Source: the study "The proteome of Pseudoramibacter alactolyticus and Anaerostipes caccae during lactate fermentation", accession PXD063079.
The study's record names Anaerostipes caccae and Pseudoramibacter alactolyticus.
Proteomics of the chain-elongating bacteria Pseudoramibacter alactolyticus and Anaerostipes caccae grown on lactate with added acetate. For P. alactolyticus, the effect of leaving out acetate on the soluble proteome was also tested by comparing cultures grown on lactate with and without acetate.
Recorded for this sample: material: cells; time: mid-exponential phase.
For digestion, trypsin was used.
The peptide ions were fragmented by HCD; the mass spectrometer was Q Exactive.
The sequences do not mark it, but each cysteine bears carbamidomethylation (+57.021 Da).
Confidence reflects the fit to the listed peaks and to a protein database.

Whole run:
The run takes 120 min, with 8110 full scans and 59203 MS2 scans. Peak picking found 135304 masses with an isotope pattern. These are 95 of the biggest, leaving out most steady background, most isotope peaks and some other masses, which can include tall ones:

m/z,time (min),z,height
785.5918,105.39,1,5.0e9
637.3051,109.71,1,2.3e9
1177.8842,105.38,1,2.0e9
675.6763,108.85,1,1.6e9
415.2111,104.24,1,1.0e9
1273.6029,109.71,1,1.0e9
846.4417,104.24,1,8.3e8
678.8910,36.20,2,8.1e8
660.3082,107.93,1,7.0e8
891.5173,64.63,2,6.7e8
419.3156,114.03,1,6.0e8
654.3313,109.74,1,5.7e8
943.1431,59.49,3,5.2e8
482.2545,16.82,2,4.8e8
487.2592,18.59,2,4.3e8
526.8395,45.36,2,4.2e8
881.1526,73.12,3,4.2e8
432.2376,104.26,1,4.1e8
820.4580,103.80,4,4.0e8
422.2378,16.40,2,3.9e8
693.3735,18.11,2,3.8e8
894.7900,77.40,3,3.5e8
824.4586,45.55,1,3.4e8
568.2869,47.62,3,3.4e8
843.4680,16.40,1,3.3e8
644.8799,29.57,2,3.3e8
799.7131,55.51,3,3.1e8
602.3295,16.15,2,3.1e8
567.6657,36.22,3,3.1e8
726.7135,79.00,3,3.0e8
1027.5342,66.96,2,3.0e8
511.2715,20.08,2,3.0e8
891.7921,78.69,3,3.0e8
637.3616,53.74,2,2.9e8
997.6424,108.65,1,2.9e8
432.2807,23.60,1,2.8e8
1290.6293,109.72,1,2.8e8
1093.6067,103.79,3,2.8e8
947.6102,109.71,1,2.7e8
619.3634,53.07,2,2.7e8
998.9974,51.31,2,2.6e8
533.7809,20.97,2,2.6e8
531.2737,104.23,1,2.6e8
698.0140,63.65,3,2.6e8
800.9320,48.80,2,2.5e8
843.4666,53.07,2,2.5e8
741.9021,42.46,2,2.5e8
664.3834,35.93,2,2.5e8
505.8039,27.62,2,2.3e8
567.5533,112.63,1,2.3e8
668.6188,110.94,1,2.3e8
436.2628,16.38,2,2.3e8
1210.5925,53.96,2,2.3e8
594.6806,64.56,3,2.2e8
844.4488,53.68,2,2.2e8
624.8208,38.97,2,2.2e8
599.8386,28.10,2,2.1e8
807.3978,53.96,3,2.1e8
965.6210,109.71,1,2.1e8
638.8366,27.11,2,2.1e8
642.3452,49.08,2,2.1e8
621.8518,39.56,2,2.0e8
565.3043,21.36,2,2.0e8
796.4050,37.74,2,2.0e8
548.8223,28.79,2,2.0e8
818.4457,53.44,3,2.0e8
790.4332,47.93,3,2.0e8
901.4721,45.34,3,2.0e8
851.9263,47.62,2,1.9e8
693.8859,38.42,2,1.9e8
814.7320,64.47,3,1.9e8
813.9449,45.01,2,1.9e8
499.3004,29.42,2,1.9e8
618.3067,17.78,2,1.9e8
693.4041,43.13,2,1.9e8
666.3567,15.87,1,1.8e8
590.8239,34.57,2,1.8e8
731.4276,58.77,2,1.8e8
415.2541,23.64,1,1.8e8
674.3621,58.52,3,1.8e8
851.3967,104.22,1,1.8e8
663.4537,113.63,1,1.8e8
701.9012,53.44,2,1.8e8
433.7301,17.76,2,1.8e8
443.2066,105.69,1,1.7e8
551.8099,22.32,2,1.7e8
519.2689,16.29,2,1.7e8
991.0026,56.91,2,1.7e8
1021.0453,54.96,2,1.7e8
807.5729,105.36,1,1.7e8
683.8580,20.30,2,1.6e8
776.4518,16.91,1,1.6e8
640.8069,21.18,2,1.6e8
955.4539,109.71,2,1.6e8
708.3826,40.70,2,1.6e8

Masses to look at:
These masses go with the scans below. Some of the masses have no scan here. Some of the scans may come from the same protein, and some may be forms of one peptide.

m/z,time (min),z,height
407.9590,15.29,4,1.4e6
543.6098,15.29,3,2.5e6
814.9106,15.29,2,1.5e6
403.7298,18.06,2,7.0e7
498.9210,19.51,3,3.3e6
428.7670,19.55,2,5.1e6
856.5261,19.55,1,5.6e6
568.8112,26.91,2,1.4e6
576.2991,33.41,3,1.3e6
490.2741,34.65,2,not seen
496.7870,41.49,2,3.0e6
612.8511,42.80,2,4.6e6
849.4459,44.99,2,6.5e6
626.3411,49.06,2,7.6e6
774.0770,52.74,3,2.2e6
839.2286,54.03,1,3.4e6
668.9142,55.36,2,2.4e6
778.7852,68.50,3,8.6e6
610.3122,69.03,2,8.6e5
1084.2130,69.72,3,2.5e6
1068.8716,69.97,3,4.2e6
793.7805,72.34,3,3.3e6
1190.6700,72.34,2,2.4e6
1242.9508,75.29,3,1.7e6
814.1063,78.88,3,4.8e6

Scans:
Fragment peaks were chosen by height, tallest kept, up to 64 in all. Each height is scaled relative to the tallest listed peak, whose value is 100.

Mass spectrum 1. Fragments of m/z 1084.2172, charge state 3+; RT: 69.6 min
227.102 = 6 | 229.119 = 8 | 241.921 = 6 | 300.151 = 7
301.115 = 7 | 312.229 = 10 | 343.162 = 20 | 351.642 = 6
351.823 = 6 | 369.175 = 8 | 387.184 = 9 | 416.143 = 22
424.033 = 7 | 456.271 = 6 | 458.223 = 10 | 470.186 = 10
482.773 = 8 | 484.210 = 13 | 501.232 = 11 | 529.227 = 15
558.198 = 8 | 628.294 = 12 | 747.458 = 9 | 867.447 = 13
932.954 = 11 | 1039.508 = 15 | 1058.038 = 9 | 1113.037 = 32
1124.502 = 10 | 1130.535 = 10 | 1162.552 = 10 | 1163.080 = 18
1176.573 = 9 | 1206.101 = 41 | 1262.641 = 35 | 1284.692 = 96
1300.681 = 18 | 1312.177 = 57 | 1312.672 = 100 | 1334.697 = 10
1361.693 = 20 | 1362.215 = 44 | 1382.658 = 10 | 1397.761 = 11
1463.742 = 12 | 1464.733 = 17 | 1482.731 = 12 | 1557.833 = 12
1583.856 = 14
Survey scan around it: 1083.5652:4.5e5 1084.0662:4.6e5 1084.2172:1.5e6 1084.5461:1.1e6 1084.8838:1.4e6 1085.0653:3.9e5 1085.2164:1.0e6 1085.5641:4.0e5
Suggested sequence: no confident match

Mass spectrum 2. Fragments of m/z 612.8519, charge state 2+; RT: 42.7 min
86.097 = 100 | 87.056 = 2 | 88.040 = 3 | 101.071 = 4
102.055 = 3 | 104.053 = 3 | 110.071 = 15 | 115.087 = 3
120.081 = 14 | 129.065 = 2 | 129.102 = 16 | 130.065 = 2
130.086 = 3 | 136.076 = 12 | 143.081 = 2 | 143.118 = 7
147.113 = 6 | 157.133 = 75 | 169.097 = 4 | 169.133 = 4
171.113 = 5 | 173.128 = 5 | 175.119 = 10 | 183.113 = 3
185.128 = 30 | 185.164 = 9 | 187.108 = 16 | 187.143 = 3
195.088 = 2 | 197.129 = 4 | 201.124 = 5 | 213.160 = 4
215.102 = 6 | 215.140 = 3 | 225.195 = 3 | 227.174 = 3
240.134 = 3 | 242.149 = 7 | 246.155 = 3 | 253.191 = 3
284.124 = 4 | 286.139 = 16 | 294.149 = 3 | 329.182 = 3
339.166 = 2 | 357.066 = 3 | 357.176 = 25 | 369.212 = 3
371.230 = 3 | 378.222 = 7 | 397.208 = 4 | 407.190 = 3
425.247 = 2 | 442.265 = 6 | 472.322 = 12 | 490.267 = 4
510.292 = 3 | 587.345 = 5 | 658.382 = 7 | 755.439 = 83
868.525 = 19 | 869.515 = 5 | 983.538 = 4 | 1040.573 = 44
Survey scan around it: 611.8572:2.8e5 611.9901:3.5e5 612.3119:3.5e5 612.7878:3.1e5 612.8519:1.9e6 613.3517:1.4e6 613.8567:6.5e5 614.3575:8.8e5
Suggested sequence: AIGDLPADLIAR [99%]
Protein: CRISPR system Cms endoribonuclease Csm3 (csm3, E6MH32)
Marked peaks:
mz,ion
175.119,y1
246.155,y2
472.322,y4
587.345,y5
658.382,y6
755.439,y7
378.222,y7^2
868.525,y8
983.538,y9
1040.573,y10
185.128,b2
242.149,b3
357.176,b4
339.166,b4-18
157.133,a2
329.182,a4
143.118,int IG-28
169.097,int PA
171.113,int IG
227.174,int LI
284.124,int PAD
286.139,int IGD
397.208,int DLPA
510.292,int PADLI
86.097,Imm-L/I
88.040,Imm-D

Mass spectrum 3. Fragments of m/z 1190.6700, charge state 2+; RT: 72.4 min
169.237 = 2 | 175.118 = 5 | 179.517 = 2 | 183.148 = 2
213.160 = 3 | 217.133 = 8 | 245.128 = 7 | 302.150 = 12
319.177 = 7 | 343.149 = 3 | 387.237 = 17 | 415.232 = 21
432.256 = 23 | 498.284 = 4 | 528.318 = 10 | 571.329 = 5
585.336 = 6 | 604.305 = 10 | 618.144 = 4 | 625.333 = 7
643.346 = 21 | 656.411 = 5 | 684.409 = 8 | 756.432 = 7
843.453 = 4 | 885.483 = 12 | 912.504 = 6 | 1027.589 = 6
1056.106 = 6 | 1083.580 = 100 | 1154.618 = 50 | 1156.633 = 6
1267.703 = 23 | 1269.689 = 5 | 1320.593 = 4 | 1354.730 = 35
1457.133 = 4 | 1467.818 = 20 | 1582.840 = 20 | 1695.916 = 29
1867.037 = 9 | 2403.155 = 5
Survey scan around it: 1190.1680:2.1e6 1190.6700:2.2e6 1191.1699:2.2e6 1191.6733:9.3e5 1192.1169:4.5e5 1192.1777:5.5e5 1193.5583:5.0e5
Suggested sequence: LGVPFGILDLSLAPTPAIGDSVAR picked at isotope +1 [99%]
Protein: UPF0210 protein HMP0721_0436 (HMP0721_0436, E6MEK3)
Marked peaks:
mz,ion
175.118,y1
432.256,y4
604.305,y6
885.483,y9
1083.580,y11
1154.618,y12
1267.703,y13
1354.730,y14
1467.818,y15
1582.840,y16
1695.916,y17
571.329,b6
684.409,b7
415.232,y4-17
656.411,a7
217.133,int PF-28
245.128,int PF
302.150,int PFG
528.318,int PFGIL
643.346,int PFGILD

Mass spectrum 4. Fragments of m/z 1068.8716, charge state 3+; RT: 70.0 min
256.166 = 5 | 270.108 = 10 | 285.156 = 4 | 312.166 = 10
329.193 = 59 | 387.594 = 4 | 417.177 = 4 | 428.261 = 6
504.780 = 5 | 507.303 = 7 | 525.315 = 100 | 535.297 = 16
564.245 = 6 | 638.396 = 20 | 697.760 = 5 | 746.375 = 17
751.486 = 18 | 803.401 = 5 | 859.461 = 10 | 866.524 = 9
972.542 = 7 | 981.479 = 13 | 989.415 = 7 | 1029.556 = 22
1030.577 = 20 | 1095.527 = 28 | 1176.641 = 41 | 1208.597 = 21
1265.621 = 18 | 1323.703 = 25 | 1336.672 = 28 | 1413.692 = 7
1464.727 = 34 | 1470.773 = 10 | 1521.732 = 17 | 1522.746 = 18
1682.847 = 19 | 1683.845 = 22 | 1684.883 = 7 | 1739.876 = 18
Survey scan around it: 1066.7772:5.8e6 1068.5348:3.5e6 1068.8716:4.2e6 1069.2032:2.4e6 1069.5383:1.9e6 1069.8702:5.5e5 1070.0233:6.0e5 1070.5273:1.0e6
Suggested sequence: AAIAAHPDAYNLGAQGPDFFFYDLLPVPGR picked at isotope +1 [99%]
Protein: Phospholipase C/D domain-containing protein (HMP0721_1200, E6MGR7)
Marked peaks:
mz,ion
329.193,y3
428.261,y4
525.315,y5
638.396,y6
751.486,y7
866.524,y8
1029.556,y9
1176.641,y10
1323.703,y11
1470.773,y12
1682.847,y14
1739.876,y15
256.166,b3
535.297,b6
981.479,b10
1095.527,b11
1208.597,b12
1265.621,b13
1336.672,b14
1464.727,b15
1521.732,b16
312.166,y3-17
1522.746,y28-17^2
507.303,a6
270.108,int GPD
285.156,int NLG
417.177,int GPDF
1683.845,y14 M+1

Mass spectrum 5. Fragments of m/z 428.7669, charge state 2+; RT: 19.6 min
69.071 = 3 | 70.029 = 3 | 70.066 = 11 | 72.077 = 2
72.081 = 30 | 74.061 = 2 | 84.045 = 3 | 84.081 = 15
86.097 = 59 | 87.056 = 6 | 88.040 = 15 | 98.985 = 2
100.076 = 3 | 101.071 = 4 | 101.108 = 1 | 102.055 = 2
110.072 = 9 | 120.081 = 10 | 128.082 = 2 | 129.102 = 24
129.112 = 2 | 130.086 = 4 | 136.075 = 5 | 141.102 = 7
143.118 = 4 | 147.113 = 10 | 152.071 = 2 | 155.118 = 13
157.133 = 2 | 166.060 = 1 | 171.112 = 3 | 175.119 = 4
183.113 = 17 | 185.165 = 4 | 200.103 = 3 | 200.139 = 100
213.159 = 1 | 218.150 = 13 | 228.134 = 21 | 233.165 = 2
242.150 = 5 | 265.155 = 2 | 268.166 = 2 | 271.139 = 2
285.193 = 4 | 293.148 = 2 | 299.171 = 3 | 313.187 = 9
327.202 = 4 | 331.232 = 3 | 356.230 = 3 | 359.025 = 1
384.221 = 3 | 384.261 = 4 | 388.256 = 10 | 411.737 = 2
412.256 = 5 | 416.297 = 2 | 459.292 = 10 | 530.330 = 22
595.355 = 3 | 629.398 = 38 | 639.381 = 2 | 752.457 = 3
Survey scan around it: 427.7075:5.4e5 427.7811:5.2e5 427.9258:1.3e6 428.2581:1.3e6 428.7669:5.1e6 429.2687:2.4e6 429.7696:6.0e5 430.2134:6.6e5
Suggested sequence: NIVAAGLAK [99%]
Protein: S-adenosylmethionine synthase (metK, E6MFN3)
Marked peaks:
mz,ion
147.113,y1
218.150,y2
331.232,y3
388.256,y4
459.292,y5
530.330,y6
629.398,y7
228.134,b2
327.202,b3
639.381,b7
129.102,y1-18
130.086,y1-17
87.056,a1
200.139,a2
143.118,int VA-28
171.112,int VA
185.165,int IV-28
200.103,int AAG
213.159,int IV
242.150,int VAA
299.171,int VAAG
313.187,int AAGL
72.081,Imm-V
84.081,Imm-K-17
86.097,Imm-L/I
101.108,Imm-K

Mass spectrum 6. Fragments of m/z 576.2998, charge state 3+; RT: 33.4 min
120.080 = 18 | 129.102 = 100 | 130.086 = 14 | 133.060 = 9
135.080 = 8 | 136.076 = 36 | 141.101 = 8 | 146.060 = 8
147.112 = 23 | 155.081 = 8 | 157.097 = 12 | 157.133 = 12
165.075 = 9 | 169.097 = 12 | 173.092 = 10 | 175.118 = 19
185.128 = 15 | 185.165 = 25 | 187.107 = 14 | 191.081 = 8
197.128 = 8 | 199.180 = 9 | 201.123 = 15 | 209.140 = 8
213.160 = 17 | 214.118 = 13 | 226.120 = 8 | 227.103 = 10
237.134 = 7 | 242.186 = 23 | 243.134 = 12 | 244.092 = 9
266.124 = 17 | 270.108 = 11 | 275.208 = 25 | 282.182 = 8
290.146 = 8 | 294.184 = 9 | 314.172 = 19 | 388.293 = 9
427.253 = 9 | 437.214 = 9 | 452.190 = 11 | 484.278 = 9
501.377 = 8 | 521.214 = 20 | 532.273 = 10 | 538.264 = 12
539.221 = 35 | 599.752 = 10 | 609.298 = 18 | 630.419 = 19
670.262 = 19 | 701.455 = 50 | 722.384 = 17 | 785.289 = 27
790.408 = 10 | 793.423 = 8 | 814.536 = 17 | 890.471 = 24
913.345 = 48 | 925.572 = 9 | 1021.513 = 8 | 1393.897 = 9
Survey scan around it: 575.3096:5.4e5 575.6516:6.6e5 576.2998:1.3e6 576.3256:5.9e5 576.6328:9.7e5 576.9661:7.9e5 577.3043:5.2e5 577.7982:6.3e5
Suggested sequence: HQDASMDQLAEIIKK [99%]
Protein: UPF0210 protein HMP0721_0436 (HMP0721_0436, E6MEK3)
Marked peaks:
mz,ion
147.112,y1
275.208,y2
388.293,y3
501.377,y4
630.419,y5
701.455,y6
814.536,y7
266.124,b2
191.081,b3^2
452.190,b4
539.221,b5
670.262,b6
785.289,b7
913.345,b8
129.102,y1-18
130.086,y1-17
925.572,y8-17
722.384,y13-18^2
521.214,b5-18
314.172,int LAE
427.253,int LAEI

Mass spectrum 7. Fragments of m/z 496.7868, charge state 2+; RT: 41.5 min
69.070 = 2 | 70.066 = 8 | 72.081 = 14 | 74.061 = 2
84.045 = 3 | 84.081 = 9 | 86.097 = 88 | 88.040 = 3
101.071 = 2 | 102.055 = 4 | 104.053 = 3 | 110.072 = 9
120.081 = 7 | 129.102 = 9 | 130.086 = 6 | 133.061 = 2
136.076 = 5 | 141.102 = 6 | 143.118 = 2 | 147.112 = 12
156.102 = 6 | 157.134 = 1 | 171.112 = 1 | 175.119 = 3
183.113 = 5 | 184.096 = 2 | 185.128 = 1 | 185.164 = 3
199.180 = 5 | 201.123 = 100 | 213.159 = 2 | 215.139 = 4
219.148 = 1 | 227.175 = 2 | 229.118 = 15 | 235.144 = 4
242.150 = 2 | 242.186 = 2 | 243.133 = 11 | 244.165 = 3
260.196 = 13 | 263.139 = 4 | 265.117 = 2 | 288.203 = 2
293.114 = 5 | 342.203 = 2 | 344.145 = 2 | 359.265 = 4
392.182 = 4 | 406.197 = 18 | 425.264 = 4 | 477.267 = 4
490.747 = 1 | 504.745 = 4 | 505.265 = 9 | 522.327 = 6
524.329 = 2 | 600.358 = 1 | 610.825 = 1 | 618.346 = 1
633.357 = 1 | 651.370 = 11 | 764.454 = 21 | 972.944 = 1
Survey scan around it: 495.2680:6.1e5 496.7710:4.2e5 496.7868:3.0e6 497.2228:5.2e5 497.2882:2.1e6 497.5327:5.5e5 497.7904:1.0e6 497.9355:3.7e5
Suggested sequence: DIIEYVIK [99%]
Protein: S-adenosylmethionine synthase (metK, E6MFN3)
Marked peaks:
mz,ion
147.112,y1
260.196,y2
359.265,y3
522.327,y4
651.370,y5
764.454,y6
229.118,b2
342.203,b3
129.102,y1-18
130.086,y1-17
242.186,y2-18
633.357,y5-18
88.040,a1
201.123,a2
185.164,int VI-28
199.180,int II-28
213.159,int VI
215.139,int IE-28
227.175,int II
235.144,int YV-28
243.133,int IE
263.139,int YV
265.117,int EY-28
293.114,int EY
392.182,int EYV
406.197,int IEY
505.265,int IEYV
72.081,Imm-V
84.045,Imm-E-18
84.081,Imm-K-17
86.097,Imm-L/I
102.055,Imm-E
136.076,Imm-Y

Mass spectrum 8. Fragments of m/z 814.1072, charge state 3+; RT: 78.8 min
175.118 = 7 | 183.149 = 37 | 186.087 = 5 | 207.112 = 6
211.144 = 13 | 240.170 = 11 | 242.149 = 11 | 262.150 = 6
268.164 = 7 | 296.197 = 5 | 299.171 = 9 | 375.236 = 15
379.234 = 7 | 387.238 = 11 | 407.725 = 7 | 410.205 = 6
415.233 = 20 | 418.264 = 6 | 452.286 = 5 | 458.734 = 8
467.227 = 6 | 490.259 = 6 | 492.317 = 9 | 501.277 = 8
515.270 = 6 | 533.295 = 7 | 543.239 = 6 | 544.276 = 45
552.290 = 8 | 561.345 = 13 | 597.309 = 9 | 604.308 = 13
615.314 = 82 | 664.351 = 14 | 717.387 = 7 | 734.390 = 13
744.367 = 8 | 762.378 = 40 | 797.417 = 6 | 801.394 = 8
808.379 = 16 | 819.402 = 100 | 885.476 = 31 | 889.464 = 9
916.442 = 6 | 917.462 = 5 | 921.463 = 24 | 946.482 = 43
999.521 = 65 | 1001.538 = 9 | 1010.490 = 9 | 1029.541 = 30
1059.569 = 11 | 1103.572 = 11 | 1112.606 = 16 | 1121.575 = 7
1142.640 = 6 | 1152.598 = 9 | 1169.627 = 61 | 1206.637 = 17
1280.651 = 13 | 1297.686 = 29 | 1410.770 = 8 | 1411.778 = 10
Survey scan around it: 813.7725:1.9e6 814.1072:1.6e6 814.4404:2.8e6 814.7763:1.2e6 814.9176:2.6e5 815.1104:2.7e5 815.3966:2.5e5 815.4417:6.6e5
Suggested sequence: LGGDEAPPAIISIFLGDQLDSALK [90%]
Protein: Glutamate--ammonia ligase, catalytic domain protein (glnA, E6MJU5)
Marked peaks:
mz,ion
418.264,y4
533.295,y5
889.464,y8
946.482,y9
1059.569,y10
1206.637,y11
543.239,b6
808.379,b9
921.463,b10
1121.575,b12
1103.572,b12-18

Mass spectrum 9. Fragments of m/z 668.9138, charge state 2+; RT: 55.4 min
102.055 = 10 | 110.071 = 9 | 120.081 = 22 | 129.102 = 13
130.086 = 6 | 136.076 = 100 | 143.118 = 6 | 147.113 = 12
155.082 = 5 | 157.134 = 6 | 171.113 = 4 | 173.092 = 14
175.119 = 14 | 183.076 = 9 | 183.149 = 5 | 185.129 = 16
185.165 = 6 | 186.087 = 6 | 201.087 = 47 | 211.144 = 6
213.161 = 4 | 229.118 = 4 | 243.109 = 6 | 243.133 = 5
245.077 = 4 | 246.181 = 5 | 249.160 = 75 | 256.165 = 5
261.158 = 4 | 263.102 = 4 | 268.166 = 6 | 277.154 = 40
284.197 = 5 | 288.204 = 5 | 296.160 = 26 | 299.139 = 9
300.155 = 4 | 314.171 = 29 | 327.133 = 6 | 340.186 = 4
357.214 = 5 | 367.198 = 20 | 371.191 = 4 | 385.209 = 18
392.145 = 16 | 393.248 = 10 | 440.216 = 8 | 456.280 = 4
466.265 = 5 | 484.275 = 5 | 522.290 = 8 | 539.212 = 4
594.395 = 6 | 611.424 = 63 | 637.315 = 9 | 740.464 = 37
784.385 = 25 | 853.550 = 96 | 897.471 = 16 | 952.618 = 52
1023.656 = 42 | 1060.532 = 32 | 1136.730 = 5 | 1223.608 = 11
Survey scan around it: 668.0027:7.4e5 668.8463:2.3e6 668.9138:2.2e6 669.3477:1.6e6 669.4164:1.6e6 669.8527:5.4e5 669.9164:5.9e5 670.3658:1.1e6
Suggested sequence: EALAVLEPLIIR [99%]
Protein: Phospholipase C/D domain-containing protein (HMP0721_1200, E6MGR7)
Marked peaks:
mz,ion
175.119,y1
288.204,y2
611.424,y5
740.464,y6
853.550,y7
952.618,y8
1023.656,y9
1136.730,y10
201.087,b2
314.171,b3
385.209,b4
484.275,b5
594.395,y5-17
183.076,b2-18
296.160,b3-18
367.198,b4-18
466.265,b5-18
102.055,a1
173.092,a2
357.214,a4
456.280,a5
143.118,int AV-28
157.134,int AL-28
171.113,int AV
183.149,int PL-28
185.129,int AL
185.165,int VL-28
211.144,int PL
213.161,int VL
243.133,int LE
256.165,int ALA
284.197,int LAV
340.186,int LEP
Probable second peptide in the scan: IYYLFDEFVK (2+), giving y1 147.113, y2 246.181, b2 277.154, y3 393.248, b3 440.216, y4 522.290, y5 637.315, y6 784.385, y7 897.471, y8 1060.532

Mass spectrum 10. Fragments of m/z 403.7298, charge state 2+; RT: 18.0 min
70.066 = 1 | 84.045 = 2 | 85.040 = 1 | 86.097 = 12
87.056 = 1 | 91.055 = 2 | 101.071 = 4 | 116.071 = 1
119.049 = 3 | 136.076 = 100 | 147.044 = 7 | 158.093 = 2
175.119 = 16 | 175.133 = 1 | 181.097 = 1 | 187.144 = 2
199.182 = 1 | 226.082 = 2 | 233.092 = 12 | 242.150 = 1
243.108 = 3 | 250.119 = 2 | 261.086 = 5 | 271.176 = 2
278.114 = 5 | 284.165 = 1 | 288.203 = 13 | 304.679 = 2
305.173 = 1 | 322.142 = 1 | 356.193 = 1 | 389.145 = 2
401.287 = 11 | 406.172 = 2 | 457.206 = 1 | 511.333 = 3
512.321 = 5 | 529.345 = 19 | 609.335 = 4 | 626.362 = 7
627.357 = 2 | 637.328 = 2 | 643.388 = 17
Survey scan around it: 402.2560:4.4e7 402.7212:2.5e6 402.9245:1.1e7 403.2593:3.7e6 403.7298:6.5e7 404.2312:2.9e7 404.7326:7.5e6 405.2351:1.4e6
Suggested sequence: YNLLAGR [40%]
Protein: P-type Ca(2+) transporter (HMP0721_0738, E6MFF5), if the peptide is right
Marked peaks:
mz,ion
175.119,y1
529.345,y5
643.388,y6
278.114,b2
158.093,y1-17
512.321,y5-17
626.362,y6-17
261.086,b2-17
250.119,a2
242.150,int LAG
86.097,Imm-L/I
87.056,Imm-N
136.076,Imm-Y

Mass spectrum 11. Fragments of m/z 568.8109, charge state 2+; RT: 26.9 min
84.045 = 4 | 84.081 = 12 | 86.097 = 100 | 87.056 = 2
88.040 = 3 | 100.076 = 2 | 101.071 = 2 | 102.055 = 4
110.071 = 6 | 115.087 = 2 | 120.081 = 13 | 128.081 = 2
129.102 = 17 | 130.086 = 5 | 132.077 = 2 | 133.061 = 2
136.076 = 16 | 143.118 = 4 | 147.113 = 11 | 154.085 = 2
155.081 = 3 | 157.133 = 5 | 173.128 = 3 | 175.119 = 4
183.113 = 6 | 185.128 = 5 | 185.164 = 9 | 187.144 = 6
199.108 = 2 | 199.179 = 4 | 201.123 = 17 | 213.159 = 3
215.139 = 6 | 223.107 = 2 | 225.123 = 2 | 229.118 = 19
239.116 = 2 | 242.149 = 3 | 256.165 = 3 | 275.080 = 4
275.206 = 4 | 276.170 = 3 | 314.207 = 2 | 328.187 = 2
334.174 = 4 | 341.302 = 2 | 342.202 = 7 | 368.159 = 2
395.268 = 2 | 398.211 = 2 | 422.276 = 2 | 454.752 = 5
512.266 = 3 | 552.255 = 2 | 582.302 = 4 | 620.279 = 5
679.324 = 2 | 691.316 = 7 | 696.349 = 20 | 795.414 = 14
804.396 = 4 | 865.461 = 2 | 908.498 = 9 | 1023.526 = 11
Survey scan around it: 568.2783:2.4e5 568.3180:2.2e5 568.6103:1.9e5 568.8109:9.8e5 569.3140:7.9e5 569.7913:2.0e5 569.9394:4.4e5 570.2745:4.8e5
Suggested sequence: LDLVNCFKK [99%]
Protein: S-adenosylmethionine synthase (metK, E6MFN3)
Marked peaks:
mz,ion
147.113,y1
275.206,y2
422.276,y3
582.302,y4
696.349,y5
795.414,y6
398.211,y6^2
908.498,y7
454.752,y7^2
1023.526,y8
512.266,y8^2
229.118,b2
342.202,b3
129.102,y1-18
130.086,y1-17
679.324,y5-17
201.123,a2
314.207,a3
185.164,int LV-28
213.159,int LV
275.080,int NC
276.170,int FK
328.187,int DLV
84.081,Imm-K-17
86.097,Imm-L/I
87.056,Imm-N
88.040,Imm-D
120.081,Imm-F

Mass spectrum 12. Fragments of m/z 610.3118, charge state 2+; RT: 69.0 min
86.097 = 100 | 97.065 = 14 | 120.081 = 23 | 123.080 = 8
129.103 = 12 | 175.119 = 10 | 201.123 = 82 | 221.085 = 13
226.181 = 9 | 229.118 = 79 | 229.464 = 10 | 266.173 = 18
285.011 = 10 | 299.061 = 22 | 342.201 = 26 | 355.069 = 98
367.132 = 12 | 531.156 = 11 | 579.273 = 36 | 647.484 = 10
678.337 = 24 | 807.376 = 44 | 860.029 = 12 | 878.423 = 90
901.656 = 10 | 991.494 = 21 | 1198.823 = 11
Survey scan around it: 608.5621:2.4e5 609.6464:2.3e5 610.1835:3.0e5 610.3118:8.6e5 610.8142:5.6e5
Suggested sequence: DLLAEVAAMMR [99%]
Protein: 2-C-methyl-D-erythritol 2,4-cyclodiphosphate synthase (ispF, E6MI04)
Marked peaks:
mz,ion
175.119,y1
579.273,y5
678.337,y6
807.376,y7
878.423,y8
991.494,y9
229.118,b2
342.201,b3
201.123,a2
86.097,Imm-L/I

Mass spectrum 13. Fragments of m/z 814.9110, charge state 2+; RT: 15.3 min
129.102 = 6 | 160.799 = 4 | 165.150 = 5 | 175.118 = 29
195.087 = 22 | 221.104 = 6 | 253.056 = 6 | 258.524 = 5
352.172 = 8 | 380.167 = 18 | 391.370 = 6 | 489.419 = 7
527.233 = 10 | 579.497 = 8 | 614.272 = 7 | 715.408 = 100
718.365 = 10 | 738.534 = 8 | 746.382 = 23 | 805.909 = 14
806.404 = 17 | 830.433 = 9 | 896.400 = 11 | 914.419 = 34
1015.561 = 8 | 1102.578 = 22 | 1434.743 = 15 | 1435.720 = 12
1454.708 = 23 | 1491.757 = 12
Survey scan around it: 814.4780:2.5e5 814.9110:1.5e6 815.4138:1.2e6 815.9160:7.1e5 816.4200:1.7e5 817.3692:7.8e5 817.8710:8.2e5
Suggested sequence: HGGGAFSGKDPTKVDR [99%]
Protein: S-adenosylmethionine synthase (metK, E6MFN3)
Marked peaks:
mz,ion
175.118,y1
715.408,y6
830.433,y7
1015.561,y9
1102.578,y10
1434.743,y14
1491.757,y15
746.382,y15^2
195.087,b2
380.167,b5
527.233,b6
614.272,b7
914.419,b10
1454.708,b15
896.400,b10-18
352.172,a5
805.909,p-18^2
806.404,p-17^2

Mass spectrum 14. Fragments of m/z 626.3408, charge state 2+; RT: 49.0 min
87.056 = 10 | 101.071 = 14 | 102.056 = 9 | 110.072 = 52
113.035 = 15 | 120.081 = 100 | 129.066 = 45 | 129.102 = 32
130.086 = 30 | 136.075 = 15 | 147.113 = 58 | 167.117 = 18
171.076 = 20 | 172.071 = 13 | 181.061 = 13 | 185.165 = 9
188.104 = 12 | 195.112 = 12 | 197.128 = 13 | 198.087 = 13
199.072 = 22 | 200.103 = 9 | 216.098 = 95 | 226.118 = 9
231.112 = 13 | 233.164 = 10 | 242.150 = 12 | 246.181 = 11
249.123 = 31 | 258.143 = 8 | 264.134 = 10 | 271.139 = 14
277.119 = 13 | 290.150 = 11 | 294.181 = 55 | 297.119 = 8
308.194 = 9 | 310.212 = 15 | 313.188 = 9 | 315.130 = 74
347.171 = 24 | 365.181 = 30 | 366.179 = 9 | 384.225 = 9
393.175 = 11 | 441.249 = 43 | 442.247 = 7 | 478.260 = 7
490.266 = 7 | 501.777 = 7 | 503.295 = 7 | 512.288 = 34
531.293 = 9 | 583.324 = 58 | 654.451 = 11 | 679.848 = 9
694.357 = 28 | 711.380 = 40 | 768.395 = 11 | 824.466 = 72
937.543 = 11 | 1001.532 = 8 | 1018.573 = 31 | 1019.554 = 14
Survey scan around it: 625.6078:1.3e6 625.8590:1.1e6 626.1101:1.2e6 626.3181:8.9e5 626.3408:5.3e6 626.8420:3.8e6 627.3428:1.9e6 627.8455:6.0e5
Suggested sequence: no confident match

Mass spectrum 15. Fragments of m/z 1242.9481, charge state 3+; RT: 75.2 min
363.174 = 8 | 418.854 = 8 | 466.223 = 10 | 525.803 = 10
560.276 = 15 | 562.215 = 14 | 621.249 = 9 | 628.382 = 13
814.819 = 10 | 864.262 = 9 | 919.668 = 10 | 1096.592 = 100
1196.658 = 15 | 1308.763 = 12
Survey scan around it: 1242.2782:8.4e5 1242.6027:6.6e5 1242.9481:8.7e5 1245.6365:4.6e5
Suggested sequence: YGVPFISDLSFDEVDPADYDGILVPGGWAPDKLR picked at isotope +3 [60%]
Protein: Intracellular protease, PfpI family (HMP0721_2268, E6MJT3), if the peptide is right
Marked peaks:
mz,ion
628.382,y5
1096.592,y10
1308.763,y12
562.215,int PADYD

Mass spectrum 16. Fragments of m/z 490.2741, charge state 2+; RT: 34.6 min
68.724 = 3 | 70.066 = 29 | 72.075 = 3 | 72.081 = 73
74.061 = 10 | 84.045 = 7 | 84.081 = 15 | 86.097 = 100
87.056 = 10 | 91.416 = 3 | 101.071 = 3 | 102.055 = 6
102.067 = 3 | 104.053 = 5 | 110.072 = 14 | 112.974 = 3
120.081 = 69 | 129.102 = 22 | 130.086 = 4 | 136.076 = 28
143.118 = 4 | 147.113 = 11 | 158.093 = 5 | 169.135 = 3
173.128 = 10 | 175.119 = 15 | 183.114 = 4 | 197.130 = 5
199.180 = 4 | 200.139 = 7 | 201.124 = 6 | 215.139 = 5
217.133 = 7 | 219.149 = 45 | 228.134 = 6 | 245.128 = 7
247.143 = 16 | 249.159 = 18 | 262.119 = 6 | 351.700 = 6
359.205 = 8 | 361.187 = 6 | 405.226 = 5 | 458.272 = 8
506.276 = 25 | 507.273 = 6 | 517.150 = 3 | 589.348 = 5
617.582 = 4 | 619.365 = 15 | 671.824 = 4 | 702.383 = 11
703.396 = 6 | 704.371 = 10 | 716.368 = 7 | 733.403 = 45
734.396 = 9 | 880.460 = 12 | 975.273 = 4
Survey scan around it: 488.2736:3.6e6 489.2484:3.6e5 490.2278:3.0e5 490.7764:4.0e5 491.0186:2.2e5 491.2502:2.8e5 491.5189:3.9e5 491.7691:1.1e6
Suggested sequence: VFNITVMR [99%]
Protein: Glutamate--ammonia ligase, catalytic domain protein (glnA, E6MJU5)
Marked peaks:
mz,ion
175.119,y1
405.226,y3
506.276,y4
619.365,y5
733.403,y6
880.460,y7
247.143,b2
361.187,b3
158.093,y1-17
245.128,y4-17^2
716.368,y6-17
219.149,a2
173.128,int TV-28
183.114,int TV-18
197.130,int IT-18
200.139,int NI-28
201.124,int TV
215.139,int IT
228.134,int NI
262.119,int FN
72.081,Imm-V
74.061,Imm-T
86.097,Imm-L/I
87.056,Imm-N
104.053,Imm-M
120.081,Imm-F

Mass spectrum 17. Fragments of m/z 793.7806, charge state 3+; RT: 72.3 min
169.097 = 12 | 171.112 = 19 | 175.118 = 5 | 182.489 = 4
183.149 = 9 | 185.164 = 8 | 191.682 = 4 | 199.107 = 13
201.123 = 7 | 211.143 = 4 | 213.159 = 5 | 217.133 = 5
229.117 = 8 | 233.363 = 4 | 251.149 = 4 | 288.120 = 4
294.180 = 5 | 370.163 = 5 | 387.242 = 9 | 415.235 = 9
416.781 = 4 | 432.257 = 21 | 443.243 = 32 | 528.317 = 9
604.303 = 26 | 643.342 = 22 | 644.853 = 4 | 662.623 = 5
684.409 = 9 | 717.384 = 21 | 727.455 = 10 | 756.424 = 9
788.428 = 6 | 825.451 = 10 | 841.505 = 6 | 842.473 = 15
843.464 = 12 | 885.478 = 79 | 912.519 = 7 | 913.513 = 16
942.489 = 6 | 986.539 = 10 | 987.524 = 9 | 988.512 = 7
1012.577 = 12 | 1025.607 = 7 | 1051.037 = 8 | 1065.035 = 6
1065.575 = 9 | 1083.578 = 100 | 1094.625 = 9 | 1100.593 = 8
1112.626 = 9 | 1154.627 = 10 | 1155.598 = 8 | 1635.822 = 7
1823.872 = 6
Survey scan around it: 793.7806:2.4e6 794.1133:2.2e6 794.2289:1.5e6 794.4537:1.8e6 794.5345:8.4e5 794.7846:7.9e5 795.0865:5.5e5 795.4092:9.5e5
Suggested sequence: LGVPFGILDLSLAPTPAIGDSVAR [99%]
Protein: UPF0210 protein HMP0721_0436 (HMP0721_0436, E6MEK3)
Marked peaks:
mz,ion
175.118,y1
432.257,y4
604.303,y6
717.384,y7
788.428,y8
885.478,y9
443.243,y9^2
986.539,y10
1083.578,y11
1154.627,y12
171.112,b2
684.409,b7
912.519,b9
1025.607,b10
1112.626,b11
415.235,y4-17
1065.575,y11-18
1094.625,b11-18
169.097,int AP
199.107,int PT
201.123,int LS
229.117,int LD
528.317,int PFGIL
643.342,int PFGILD

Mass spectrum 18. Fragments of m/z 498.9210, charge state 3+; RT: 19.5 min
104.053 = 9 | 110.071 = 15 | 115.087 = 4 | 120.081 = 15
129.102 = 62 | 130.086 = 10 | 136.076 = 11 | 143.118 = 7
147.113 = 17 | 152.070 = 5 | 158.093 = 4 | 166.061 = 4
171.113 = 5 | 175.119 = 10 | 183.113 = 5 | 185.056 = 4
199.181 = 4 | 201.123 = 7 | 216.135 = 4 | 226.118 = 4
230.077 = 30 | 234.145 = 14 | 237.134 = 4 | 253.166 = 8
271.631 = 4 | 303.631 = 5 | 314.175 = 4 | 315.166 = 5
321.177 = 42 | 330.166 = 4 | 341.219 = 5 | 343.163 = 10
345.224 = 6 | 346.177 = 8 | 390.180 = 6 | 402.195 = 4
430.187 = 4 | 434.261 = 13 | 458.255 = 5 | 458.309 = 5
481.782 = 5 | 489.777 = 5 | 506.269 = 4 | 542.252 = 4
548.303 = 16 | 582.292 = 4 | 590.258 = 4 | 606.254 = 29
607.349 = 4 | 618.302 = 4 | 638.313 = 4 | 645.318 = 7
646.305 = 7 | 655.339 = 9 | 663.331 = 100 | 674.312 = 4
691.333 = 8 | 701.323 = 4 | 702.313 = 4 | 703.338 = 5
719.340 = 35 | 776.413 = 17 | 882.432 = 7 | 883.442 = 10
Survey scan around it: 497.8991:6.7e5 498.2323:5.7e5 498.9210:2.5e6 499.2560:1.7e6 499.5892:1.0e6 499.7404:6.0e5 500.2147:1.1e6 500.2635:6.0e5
Suggested sequence: none found

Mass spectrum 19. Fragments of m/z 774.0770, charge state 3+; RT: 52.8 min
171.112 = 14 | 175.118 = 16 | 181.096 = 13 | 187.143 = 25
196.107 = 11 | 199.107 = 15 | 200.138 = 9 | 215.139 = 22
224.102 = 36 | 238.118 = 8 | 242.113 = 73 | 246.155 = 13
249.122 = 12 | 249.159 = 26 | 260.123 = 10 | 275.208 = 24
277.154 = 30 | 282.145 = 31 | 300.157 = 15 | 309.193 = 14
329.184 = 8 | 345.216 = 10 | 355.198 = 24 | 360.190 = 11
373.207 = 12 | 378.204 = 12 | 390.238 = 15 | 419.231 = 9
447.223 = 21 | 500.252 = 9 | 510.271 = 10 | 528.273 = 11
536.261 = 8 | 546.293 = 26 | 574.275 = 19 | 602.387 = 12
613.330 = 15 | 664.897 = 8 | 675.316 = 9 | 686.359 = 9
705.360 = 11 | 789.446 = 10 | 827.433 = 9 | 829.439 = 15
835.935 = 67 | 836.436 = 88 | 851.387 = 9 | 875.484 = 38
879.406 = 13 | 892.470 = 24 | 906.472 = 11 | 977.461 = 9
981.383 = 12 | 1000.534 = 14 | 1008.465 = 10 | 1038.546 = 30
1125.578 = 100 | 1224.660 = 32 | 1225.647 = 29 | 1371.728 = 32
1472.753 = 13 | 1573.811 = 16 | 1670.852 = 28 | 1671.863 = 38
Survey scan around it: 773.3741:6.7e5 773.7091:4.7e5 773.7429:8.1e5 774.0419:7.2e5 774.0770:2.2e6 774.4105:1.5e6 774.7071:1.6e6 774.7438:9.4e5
Suggested sequence: GTTLYIPTTFVSYSGEVLDKK picked at isotope +1 [99%]
Protein: Glutamate--ammonia ligase, catalytic domain protein (glnA, E6MJU5)
Marked peaks:
mz,ion
275.208,y2
390.238,y3
602.387,y5
875.484,y8
1038.546,y9
1125.578,y10
1224.660,y11
1371.728,y12
686.359,y12^2
1472.753,y13
1573.811,y14
1670.852,y15
835.935,y15^2
892.470,y16^2
260.123,b3
373.207,b4
242.113,b3-18
355.198,b4-18
829.439,b8-18
345.216,a4
171.112,int PT-28
181.096,int PT-18
187.143,int TL-28
199.107,int PT
215.139,int TL
249.122,int TF
249.159,int LY-28
277.154,int LY
282.145,int PTT-18
300.157,int PTT
360.190,int TLY-18
378.204,int TLY
447.223,int PTTF
546.293,int PTTFV
836.436,y15^2 M+1
1671.863,y15 M+1

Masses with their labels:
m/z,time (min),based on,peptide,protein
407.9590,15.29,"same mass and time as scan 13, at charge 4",HGGGAFSGKDPTKVDR,metK
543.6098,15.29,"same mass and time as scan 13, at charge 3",HGGGAFSGKDPTKVDR,metK
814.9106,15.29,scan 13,HGGGAFSGKDPTKVDR,metK
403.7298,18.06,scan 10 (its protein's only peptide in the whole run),YNLLAGR (only a guess),"P-type Ca(2+) transporter (E6MFF5), if the peptide is right (rests on one peptide)"
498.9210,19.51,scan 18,unknown,-
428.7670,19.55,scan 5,NIVAAGLAK,metK
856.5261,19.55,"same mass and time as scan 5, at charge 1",NIVAAGLAK,metK
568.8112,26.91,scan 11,LDLVNCFKK,metK
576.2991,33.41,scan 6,HQDASMDQLAEIIKK,UPF0210 protein HMP0721_0436 (E6MEK3)
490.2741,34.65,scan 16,VFNITVMR,glnA
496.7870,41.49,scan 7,DIIEYVIK,metK
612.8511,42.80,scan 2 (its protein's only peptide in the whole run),AIGDLPADLIAR,csm3 (rests on one peptide)
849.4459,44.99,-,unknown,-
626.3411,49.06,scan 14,unknown,-
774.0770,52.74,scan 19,GTTLYIPTTFVSYSGEVLDKK picked at isotope +1,glnA
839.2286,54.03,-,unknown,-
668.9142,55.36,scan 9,EALAVLEPLIIR,Phospholipase C/D domain-containing protein (E6MGR7)
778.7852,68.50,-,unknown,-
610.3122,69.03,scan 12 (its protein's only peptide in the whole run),DLLAEVAAMMR,ispF (rests on one peptide)
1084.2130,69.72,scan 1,unknown,-
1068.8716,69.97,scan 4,AAIAAHPDAYNLGAQGPDFFFYDLLPVPGR picked at isotope +1,Phospholipase C/D domain-containing protein (E6MGR7)
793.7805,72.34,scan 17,LGVPFGILDLSLAPTPAIGDSVAR,UPF0210 protein HMP0721_0436 (E6MEK3)
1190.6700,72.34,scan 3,LGVPFGILDLSLAPTPAIGDSVAR picked at isotope +1,UPF0210 protein HMP0721_0436 (E6MEK3)
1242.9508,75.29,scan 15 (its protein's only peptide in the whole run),YGVPFISDLSFDEVDPADYDGILVPGGWAPDKLR picked at isotope +3 (uncertain),"Intracellular protease, PfpI family (E6MJT3), if the peptide is right (rests on one peptide)"
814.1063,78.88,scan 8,LGGDEAPPAIISIFLGDQLDSALK,glnA

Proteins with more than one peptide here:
- Scans 3, 6 and 17: 2 peptides of UPF0210 protein HMP0721_0436 (HMP0721_0436, E6MEK3). These scans cover residues 231-245 and 265-288 of its 452 residues.
- Scans 4 and 9: 2 peptides of Phospholipase C/D domain-containing protein (HMP0721_1200, E6MGR7). These scans cover residues 26-55 and 168-179 of its 338 residues.
- Scans 5, 7, 11 and 13: 4 peptides of S-adenosylmethionine synthase (metK, E6MFN3). These scans cover residues 207-214, 263-278, 290-298 and 378-386 of its 386 residues.
- Scans 8, 16 and 19: 3 peptides of Glutamate--ammonia ligase, catalytic domain protein (glnA, E6MJU5). These scans cover residues 21-28, 146-166 and 386-409 of its 704 residues.